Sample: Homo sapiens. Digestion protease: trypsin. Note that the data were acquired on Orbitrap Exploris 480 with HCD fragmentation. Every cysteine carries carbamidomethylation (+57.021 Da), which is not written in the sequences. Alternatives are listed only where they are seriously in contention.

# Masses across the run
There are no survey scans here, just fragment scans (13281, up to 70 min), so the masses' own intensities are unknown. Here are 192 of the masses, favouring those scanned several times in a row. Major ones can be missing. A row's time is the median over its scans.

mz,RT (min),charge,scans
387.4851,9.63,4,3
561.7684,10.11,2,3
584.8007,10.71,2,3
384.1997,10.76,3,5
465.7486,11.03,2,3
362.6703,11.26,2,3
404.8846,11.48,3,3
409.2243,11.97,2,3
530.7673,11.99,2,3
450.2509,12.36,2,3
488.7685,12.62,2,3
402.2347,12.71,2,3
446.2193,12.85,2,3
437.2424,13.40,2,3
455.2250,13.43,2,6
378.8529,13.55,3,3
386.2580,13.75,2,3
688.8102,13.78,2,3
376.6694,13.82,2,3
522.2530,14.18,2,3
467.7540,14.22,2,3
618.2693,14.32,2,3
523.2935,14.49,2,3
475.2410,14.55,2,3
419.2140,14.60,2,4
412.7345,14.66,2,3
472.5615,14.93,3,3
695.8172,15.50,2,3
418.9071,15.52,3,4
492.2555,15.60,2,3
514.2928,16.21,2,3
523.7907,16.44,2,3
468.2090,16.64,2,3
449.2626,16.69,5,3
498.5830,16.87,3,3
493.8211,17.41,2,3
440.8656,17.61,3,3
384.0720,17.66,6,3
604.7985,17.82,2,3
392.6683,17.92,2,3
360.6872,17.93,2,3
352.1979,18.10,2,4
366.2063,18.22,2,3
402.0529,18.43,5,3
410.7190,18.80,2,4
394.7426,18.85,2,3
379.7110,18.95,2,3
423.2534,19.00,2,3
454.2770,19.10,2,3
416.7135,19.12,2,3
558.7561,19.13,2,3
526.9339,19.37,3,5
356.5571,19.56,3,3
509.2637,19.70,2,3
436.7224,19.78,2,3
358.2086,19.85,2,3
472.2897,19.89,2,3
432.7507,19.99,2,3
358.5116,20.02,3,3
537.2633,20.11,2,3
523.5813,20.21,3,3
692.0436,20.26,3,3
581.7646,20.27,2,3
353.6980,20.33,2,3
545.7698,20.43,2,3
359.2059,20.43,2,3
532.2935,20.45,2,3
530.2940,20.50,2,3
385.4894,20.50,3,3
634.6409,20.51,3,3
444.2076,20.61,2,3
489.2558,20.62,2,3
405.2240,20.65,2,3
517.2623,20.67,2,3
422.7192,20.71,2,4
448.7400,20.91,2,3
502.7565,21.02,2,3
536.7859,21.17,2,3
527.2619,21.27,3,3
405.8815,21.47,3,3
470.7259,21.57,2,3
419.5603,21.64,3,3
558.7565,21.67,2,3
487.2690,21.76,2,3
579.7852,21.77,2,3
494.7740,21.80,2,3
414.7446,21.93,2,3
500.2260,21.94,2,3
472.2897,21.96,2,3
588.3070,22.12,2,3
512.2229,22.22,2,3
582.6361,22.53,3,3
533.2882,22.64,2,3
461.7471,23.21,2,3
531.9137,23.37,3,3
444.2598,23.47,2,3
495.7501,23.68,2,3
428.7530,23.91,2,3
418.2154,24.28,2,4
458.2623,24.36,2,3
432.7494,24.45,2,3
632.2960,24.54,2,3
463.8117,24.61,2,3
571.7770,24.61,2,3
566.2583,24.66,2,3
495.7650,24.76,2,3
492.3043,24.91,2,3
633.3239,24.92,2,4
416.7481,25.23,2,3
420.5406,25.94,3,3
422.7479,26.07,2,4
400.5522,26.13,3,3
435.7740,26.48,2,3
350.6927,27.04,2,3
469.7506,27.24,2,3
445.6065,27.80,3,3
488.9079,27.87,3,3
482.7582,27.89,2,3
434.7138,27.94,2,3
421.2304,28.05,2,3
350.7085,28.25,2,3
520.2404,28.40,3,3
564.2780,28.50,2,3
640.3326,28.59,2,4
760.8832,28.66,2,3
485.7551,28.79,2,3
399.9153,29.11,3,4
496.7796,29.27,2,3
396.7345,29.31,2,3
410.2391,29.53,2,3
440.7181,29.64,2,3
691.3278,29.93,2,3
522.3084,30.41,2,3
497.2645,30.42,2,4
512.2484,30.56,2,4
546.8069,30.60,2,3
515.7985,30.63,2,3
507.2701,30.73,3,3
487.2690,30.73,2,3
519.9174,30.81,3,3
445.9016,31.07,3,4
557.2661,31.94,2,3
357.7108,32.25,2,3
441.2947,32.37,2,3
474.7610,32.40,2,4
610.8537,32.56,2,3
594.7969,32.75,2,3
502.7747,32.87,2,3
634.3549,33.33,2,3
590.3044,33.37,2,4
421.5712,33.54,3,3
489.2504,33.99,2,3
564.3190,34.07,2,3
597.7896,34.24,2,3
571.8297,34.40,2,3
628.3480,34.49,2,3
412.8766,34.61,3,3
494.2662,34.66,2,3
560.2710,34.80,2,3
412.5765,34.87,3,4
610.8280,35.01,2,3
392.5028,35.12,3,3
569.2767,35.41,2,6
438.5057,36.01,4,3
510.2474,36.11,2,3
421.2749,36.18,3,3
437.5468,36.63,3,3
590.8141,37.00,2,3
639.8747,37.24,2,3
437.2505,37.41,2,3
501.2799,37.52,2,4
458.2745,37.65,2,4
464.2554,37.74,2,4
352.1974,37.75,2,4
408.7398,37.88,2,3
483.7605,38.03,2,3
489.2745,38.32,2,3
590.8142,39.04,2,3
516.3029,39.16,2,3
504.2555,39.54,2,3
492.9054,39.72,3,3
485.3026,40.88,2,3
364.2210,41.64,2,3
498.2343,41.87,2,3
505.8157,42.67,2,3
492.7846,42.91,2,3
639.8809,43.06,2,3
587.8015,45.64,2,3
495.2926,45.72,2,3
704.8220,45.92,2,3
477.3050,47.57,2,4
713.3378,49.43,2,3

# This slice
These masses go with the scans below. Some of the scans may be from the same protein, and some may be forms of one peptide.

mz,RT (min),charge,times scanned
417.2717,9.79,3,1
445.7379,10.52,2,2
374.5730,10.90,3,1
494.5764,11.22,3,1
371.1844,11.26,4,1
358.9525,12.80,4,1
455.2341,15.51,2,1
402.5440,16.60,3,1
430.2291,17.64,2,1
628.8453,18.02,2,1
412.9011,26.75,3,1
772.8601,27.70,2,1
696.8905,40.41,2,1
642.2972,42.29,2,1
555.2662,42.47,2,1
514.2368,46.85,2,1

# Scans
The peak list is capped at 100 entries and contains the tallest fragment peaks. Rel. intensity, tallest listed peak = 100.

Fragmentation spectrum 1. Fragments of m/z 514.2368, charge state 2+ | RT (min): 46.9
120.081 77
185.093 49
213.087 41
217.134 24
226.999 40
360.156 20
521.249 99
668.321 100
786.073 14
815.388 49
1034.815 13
Identified fragments:
521.249  y5
668.321  y6 +F
815.388  y7 +F
213.087  b2 +DP
360.156  b3 +F
185.093  a2
120.081  imm. F
Candidate sequences:
1) DPFFGGMTR, probability 90%
From: HCLS1-associated protein X-1 (HAX1, O00165)

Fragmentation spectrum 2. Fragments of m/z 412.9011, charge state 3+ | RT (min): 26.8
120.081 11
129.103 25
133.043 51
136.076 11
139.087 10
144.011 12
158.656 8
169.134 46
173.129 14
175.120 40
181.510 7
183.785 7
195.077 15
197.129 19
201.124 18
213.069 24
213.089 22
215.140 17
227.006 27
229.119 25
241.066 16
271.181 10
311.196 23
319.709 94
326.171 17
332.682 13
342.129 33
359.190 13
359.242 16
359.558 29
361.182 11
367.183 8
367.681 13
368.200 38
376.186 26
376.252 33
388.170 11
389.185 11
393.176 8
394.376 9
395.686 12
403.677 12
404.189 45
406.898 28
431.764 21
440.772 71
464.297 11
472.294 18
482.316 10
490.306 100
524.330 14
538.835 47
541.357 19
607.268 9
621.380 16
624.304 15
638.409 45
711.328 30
Identified fragments:
175.120  y1 +R
541.357  y4 +PIR
271.181  y4^2
638.409  y5 +P
319.709  y5^2
376.252  y6^2 +I
440.772  y7^2 +E
490.306  y8^2 +V
538.835  y9^2 +P
359.558  y9^3
524.330  y4-NH3
621.380  y5-NH3
311.196  y5-NH3^2
431.764  y7-H2O^2
133.043  a1
406.898  parent-H2O^3
169.134  internal PV-CO
197.129  internal PV
201.124  internal VE-CO
229.119  internal VE
326.171  internal PVE
464.297  internal PPIR
Candidate sequences:
1) CPVEIPPIRR, probability 99%
From: Keratinocyte proline-rich protein (KPRP, Q5T749) (or a close relative)

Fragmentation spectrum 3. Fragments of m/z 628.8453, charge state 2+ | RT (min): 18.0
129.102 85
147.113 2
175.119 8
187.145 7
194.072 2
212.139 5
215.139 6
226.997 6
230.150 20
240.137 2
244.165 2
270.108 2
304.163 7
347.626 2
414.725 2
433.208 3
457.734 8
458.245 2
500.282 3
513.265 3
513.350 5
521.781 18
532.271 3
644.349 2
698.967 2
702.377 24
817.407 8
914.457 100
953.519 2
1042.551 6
Identified fragments:
175.119  y1 +R
304.163  y2 +E
433.208  y3 +E
532.271  y4 +V
702.377  y6 +GI
817.407  y7 +D
914.457  y8 +P
457.734  y8^2
1042.551  y9 +K
521.781  y9^2
215.139  b2 +IT
953.519  b9
513.265  y9-NH3^2
187.145  a2
212.139  internal TK-H2O
230.150  internal TK
270.108  internal PDG
Candidate sequences:
1) ITKPDGIVEER, probability 99%
From: HCLS1-associated protein X-1 (HAX1, O00165)

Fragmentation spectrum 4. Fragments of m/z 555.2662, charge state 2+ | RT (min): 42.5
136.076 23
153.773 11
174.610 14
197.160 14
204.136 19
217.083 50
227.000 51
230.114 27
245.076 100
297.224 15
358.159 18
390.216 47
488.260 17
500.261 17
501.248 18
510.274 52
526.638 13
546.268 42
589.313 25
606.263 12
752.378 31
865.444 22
Identified fragments:
204.136  y2 +GK
390.216  y3 +W
589.313  y5 +AQ
752.378  y6 +Y
245.076  b2 +DE
358.159  b3 +L
500.261  y4-H2O
501.248  y4-NH3
217.083  a2
546.268  parent-H2O^2
136.076  imm. Y
Candidate sequences:
1) DELYAQWGK, probability 99%
From: BUD13 homolog (BUD13, Q9BRD0)

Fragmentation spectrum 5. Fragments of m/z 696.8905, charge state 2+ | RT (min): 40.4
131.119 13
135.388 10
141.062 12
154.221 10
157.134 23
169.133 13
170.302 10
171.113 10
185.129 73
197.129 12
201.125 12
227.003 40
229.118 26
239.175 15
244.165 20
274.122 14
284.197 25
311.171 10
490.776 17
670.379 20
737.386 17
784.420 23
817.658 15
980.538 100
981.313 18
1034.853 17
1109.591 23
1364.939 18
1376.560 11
Identified fragments:
244.165  y2 +PK
670.379  y6
784.420  y7 +N
980.538  y9 +PV
490.776  y9^2
1109.591  y10 +E
185.129  b2 +IA
284.197  b3 +V
157.134  a2
169.133  internal PV-CO
171.113  internal AV
197.129  internal PV
201.125  internal VE-CO
229.118  internal VE
311.171  internal PVN
Candidate sequences:
1) IAVEPVNPSELPK, probability 99%
From: 116 kDa U5 small nuclear ribonucleoprotein component (EFTUD2, Q15029)

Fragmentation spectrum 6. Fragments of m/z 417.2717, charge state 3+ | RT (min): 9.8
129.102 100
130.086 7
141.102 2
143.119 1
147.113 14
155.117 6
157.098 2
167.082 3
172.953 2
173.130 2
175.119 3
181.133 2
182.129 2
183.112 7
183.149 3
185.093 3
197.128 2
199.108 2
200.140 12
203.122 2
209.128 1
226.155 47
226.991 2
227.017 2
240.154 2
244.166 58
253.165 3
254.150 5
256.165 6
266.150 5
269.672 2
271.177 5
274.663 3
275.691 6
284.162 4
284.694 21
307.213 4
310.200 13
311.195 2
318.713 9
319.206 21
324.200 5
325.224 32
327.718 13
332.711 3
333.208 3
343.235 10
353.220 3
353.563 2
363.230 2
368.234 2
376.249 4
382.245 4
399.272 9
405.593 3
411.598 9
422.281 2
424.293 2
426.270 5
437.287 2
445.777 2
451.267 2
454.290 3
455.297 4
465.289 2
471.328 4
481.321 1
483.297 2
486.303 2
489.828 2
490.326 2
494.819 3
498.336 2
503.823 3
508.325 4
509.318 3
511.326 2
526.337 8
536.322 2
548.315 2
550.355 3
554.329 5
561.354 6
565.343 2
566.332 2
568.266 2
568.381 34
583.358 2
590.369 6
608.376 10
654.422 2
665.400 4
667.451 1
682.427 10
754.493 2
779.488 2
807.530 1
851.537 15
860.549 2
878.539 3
Identified fragments:
147.113  y1 +K
244.166  y2 +P
343.235  y3 +V
471.328  y4 +K
568.381  y5 +P
284.694  y5^2
667.451  y6 +V
851.537  y8 +PS
426.270  y8^2
490.326  y9^2 +K
561.354  y11^2 +AA
200.140  b2 +KA
271.177  b3 +A
399.272  b4 +K
583.358  b6 +PS
682.427  b7 +V
779.488  b8 +P
454.290  b9^2 +K
503.823  b10^2 +V
129.102  y1-H2O
130.086  y1-NH3
226.155  y2-H2O
325.224  y3-H2O
182.129  b2-H2O
183.112  b2-NH3
253.165  b3-H2O
254.150  b3-NH3
382.245  b4-NH3
240.154  b5-NH3^2
565.343  b6-H2O
566.332  b6-NH3
665.400  b7-NH3
332.711  b7-H2O^2
445.777  b9-NH3^2
494.819  b10-H2O^2
411.598  parent-NH3^3
157.098  internal PS-CO
167.082  internal PS-H2O
185.093  internal PS
197.128  internal VP
266.150  internal PSV-H2O
284.162  internal PSV
424.293  internal VPKV
608.376  internal PSVPKV
Candidate sequences:
1) KAAKPSVPKVPK, probability 99%
From: Histone H1.10 (H1-10, Q92522)

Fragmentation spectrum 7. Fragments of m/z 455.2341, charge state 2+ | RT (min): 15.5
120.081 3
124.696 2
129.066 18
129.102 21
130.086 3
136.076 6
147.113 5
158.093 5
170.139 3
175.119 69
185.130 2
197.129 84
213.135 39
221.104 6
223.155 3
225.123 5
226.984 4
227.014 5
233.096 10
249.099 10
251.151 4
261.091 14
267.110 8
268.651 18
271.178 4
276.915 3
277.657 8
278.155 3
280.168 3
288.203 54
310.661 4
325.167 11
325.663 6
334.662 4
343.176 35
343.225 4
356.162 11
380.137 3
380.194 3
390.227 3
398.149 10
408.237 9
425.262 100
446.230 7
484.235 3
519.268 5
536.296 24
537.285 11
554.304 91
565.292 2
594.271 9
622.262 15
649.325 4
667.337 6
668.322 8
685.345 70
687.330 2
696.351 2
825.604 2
Identified fragments:
175.119  y1 +R
288.203  y2 +I
425.262  y3 +H
554.304  y4 +E
277.657  y4^2
685.345  y5 +M
343.176  y5^2
225.123  b2 +(pyro)-EI
356.162  b3 +M
622.262  b5 +EH
158.093  y1-NH3
271.178  y2-NH3
408.237  y3-NH3
536.296  y4-H2O
268.651  y4-H2O^2
667.337  y5-H2O
668.322  y5-NH3
334.662  y5-NH3^2
197.129  a2
594.271  a5
446.230  parent-H2O^2
223.155  internal HI-CO
233.096  internal ME-CO
249.099  internal EH-H2O
251.151  internal HI
261.091  internal ME
267.110  internal EH
380.137  internal MEH-H2O
380.194  internal EHI
398.149  internal MEH
Candidate sequences:
1) (pyro)-EIMEHIR, probability 75%
From: Small ribosomal subunit protein mS25 (MRPS25, P82663), if the peptide is right

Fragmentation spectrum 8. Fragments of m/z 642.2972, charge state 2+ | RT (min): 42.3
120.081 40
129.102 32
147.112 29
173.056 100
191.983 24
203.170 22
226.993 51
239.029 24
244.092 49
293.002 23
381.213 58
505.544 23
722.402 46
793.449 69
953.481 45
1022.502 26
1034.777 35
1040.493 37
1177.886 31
Identified fragments:
147.112  y1 +K
381.213  y3 +SF
722.402  y6 +ELV
793.449  y7 +A
953.481  y8 +C
1040.493  y9 +S
173.056  b2 +DG
244.092  b3 +A
129.102  y1-H2O
1022.502  y9-H2O
120.081  imm. F
Candidate sequences:
1) DGASCAELVSFK, probability 90%
From: PCI domain-containing protein 2 (PCID2, Q5JVF3)

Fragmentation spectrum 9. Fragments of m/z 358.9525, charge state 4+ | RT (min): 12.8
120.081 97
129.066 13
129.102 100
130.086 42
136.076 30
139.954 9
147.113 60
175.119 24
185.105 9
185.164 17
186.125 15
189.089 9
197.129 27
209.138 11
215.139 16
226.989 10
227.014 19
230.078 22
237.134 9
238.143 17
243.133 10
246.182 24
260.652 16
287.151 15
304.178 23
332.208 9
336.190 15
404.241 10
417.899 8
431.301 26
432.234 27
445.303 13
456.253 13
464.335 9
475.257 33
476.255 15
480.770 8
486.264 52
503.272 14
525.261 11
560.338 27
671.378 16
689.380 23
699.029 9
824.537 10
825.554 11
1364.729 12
Identified fragments:
147.113  y1 +K
246.182  y2 +V
431.301  y4 +GK
560.338  y5 +E
689.380  y6 +E
304.178  b2 +FR
432.234  b3 +Q
503.272  b4 +A
129.102  y1-H2O
130.086  y1-NH3
671.378  y6-H2O
336.190  y6-H2O^2
287.151  b2-NH3
243.133  b4-H2O^2
404.241  a3
186.125  internal GK
120.081  imm. F
Candidate sequences:
1) FRQAQLEEGKVK, probability 99%
From: Pre-mRNA-splicing factor ISY1 homolog (ISY1, Q9ULR0)

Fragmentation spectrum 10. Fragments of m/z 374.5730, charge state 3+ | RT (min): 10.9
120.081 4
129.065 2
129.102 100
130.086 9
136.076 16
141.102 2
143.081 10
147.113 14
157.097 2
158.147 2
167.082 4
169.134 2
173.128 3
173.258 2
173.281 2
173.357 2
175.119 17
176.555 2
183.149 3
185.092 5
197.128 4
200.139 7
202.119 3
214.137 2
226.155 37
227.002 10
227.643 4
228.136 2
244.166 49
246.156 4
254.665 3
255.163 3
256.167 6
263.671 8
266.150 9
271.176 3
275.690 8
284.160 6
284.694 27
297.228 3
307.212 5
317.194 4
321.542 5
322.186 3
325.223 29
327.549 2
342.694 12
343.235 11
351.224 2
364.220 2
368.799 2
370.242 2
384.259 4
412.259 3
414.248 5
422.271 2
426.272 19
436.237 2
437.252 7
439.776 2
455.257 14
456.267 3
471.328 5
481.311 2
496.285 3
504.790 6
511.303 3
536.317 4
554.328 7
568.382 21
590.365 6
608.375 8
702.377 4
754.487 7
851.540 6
Compared with scan 6, this peptide measures about 128.10 Da lighter. The peaks in common include that scan's y1, y2, y3, y4, y5, y5^2, y8 and y8^2. Shifted by that mass, divided by the ion's charge: that scan's b3 to 143.081 (b2 here), b4 to 271.176 (b3 here), b6 to 455.257 (b5 here), b7 to 554.328 (b6 here), b10^2 to 439.776 (b9^2 here).
Identified fragments:
147.113  y1 +K
244.166  y2 +P
343.235  y3 +V
471.328  y4 +K
568.382  y5 +P
284.694  y5^2
754.487  y7 +SV
851.540  y8 +P
426.272  y8^2
143.081  b2 +AA
271.176  b3 +K
455.257  b5 +PS
228.136  b5^2
554.328  b6 +V
439.776  b9^2 +PKV
129.102  y1-H2O
130.086  y1-NH3
226.155  y2-H2O
325.223  y3-H2O
481.311  y9-H2O^2
437.252  b5-H2O
536.317  b6-H2O
317.194  b7-H2O^2
266.150  internal PSV-H2O
284.160  internal PSV
412.259  internal KPSV
608.375  internal PSVPKV
Candidate sequences:
1) AAKPSVPKVPK, probability 99%
From: Histone H1.10 (H1-10, Q92522)

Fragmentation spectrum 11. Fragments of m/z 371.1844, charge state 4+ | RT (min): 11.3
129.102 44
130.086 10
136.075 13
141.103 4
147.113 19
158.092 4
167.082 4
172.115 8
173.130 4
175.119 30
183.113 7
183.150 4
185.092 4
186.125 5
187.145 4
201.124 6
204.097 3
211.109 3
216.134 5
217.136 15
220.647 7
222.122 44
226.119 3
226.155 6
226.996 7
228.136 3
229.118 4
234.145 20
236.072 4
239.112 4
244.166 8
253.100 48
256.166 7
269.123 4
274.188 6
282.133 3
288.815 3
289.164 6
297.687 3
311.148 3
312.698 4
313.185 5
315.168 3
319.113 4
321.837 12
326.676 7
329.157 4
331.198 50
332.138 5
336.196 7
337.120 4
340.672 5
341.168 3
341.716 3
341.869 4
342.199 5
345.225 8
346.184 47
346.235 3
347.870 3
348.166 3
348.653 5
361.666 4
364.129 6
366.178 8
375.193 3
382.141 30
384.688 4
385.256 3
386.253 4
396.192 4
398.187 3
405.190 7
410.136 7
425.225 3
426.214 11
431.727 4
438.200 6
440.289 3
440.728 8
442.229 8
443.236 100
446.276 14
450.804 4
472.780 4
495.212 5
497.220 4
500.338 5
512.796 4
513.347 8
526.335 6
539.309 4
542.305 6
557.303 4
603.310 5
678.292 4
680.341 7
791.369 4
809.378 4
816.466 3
Identified fragments:
175.119  y1 +R
289.164  y2 +N
346.184  y3 +G
443.236  y4 +P
222.122  y4^2
542.305  y5 +V
497.220  b4
158.092  y1-NH3
329.157  y3-NH3
425.225  y4-H2O
426.214  y4-NH3
217.136  a2
269.123  internal PGN
315.168  internal EGK
366.178  internal LDH
Candidate sequences:
1) MLDHEGKEVPGNR, probability 99%
From: Pre-mRNA-splicing factor ISY1 homolog (ISY1, Q9ULR0)

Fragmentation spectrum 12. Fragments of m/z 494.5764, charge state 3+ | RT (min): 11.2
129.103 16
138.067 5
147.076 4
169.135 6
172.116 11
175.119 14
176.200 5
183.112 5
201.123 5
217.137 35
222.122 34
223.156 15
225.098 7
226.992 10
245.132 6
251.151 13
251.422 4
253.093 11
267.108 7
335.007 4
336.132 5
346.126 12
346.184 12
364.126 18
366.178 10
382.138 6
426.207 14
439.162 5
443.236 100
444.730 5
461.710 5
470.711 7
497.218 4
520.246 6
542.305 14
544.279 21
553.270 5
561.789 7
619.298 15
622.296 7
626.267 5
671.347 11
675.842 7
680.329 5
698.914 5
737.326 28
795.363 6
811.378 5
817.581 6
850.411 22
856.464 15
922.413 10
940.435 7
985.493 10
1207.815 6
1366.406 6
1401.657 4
The same neutral mass as scan 11, in a different charge state and at about the same time. Recurring here: that scan's b4, y1, y3, y4, y4^2 and y5.
Identified fragments:
175.119  y1 +R
346.184  y3 +GN
443.236  y4 +P
222.122  y4^2
542.305  y5 +V
671.347  y6 +E
856.464  y8 +GK
561.789  y10^2 +HE
619.298  y11^2 +D
675.842  y12^2 +L
245.132  b2 +ML
497.218  b4 +DH
626.267  b5 +E
811.378  b7 +GK
470.711  b8^2 +E
520.246  b9^2 +V
426.207  y4-NH3
553.270  y10-NH3^2
922.413  b8-H2O
461.710  b8-H2O^2
217.137  a2
225.098  internal DH-CO
253.093  internal DH
267.108  internal HE
364.126  internal DHE-H2O
366.178  internal LDH
382.138  internal DHE
Candidate sequences:
1) MLDHEGKEVPGNR, probability 99%
From: Pre-mRNA-splicing factor ISY1 homolog (ISY1, Q9ULR0)

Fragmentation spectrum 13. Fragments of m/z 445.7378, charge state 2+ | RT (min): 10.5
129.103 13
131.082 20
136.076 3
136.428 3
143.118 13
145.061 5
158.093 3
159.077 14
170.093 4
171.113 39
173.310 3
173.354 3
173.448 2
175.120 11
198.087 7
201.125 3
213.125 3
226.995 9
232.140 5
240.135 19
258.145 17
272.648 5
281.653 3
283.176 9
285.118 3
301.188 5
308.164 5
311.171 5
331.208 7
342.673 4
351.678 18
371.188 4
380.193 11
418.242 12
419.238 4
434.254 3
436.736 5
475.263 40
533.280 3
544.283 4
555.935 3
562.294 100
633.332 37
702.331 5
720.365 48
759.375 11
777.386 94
Identified fragments:
175.120  y1 +R
232.140  y2 +G
418.242  y4 +VS
475.263  y5 +G
633.332  y7 +TG
720.365  y8 +S
777.386  y9 +G
171.113  b2 +LG
258.145  b3 +S
158.093  y1-NH3
308.164  y7-H2O^2
351.678  y8-H2O^2
759.375  y9-H2O
380.193  y9-H2O^2
240.135  b3-H2O
143.118  a2
436.736  parent-H2O^2
131.082  internal TG-CO
145.061  internal GS
159.077  internal TG
Candidate sequences:
1) LGSTGGVSGR, probability 98%
From: Isoform 5 of Acyltransferase PGAP2 (PGAP2, Q9UHJ9-5)

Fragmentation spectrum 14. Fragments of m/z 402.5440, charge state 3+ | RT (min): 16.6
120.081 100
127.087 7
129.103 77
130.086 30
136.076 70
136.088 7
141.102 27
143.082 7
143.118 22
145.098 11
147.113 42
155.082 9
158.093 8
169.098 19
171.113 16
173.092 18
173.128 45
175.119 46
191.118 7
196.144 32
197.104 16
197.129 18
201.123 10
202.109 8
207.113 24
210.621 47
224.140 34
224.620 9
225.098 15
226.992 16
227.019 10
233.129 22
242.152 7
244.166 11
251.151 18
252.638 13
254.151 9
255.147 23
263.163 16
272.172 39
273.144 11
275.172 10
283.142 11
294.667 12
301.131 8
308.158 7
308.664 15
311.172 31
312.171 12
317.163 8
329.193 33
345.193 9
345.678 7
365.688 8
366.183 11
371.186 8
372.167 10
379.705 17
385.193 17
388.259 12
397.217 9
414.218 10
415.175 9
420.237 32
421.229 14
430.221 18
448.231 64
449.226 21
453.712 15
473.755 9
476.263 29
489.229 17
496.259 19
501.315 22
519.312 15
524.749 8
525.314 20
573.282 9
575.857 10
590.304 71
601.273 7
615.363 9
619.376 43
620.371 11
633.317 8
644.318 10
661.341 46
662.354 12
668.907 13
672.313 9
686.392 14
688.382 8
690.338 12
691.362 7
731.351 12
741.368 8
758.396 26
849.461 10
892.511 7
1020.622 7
Identified fragments:
175.119  y1 +R
272.172  y2 +P
329.193  y3 +G
476.263  y4 +F
590.304  y5 +N
661.341  y6 +A
758.396  y7 +P
379.705  y7^2
242.152  b2 +QL
311.172  b3 +S(-h2o)
448.231  b4 +H
224.620  b4^2
273.144  b5^2 +P
308.664  b6^2 +A
365.688  b7^2 +N
158.093  y1-NH3
255.147  y2-NH3
312.171  y3-NH3
573.282  y5-NH3
644.318  y6-NH3
741.368  y7-NH3
371.186  y7-NH3^2
224.140  b2-H2O
430.221  b4-H2O
420.237  a4
283.142  internal PAN
120.081  imm. F
Candidate sequences:
1) QLS(-h2o)HPANFGPR, probability 85%
From: Small ribosomal subunit protein mS25 (MRPS25, P82663)

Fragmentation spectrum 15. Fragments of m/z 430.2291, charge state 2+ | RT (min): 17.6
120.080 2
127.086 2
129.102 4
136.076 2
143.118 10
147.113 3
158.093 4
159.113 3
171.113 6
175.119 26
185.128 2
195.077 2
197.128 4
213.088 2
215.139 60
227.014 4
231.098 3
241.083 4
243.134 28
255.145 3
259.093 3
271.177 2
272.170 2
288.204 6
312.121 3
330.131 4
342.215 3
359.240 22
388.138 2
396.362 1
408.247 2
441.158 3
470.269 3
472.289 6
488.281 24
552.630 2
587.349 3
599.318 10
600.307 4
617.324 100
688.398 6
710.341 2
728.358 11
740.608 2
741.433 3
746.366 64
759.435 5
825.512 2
Identified fragments:
175.119  y1 +R
288.204  y2 +L
359.240  y3 +A
488.281  y4 +E
617.324  y5 +E
746.366  y6 +E
243.134  b2 +LE
158.093  y1-NH3
271.177  y2-NH3
342.215  y3-NH3
470.269  y4-H2O
599.318  y5-H2O
728.358  y6-H2O
215.139  a2
185.128  internal AL
231.098  internal EE-CO
241.083  internal EE-H2O
259.093  internal EE
312.121  internal EEA-H2O
330.131  internal EEA
Candidate sequences:
1) LEEEALR, probability 98%
From: Coiled-coil domain-containing protein 12 (CCDC12, Q8WUD4)

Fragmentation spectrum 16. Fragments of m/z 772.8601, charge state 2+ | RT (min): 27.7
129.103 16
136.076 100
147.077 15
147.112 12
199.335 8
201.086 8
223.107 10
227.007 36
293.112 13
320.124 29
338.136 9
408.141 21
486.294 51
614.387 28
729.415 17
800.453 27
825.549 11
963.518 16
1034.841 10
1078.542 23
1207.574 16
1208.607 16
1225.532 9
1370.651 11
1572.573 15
Identified fragments:
147.112  y1 +K
486.294  y4 +PLE
614.387  y5 +K
729.415  y6 +D
800.453  y7 +A
963.518  y8 +Y
1078.542  y9 +D
1207.574  y10 +E
1370.651  y11 +Y
338.136  b3 +SSY
129.103  y1-H2O
320.124  b3-H2O
147.077  a2
293.112  internal YE
408.141  internal YED
136.076  imm. Y
Candidate sequences:
1) SSYEDYADKPLEK, probability 99%
From: Bromodomain-containing protein 9 (BRD9, Q9H8M2)

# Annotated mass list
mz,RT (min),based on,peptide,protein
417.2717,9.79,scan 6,KAAKPSVPKVPK,H1-10
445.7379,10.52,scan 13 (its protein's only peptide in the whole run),LGSTGGVSGR,PGAP2 (rests on one peptide)
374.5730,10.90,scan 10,AAKPSVPKVPK,H1-10
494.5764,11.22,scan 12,MLDHEGKEVPGNR,ISY1
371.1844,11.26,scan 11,MLDHEGKEVPGNR,ISY1
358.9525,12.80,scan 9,FRQAQLEEGKVK,ISY1
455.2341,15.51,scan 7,(pyro)-EIMEHIR (uncertain),"MRPS25, if the peptide is right"
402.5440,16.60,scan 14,QLS(-h2o)HPANFGPR,MRPS25
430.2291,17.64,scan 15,LEEEALR,CCDC12
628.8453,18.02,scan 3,ITKPDGIVEER,HAX1
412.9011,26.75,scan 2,CPVEIPPIRR,KPRP (or a close relative)
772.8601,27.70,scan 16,SSYEDYADKPLEK,BRD9
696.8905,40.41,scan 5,IAVEPVNPSELPK,EFTUD2
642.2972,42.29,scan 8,DGASCAELVSFK,PCID2
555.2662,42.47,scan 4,DELYAQWGK,BUD13
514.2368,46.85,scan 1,DPFFGGMTR,HAX1

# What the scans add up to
- Scans 1 and 3: 2 peptides of HCLS1-associated protein X-1 (HAX1, O00165). These scans cover residues 21-29 and 216-226 of its 279 residues.
- Scans 6 and 10: 2 peptides of Histone H1.10 (H1-10, Q92522). These scans cover residues 199-210 of its 213 residues.
- Scans 9, 11 and 12: 2 peptides of Pre-mRNA-splicing factor ISY1 homolog (ISY1, Q9ULR0). These scans cover residues 15-26 and 106-118 of its 285 residues.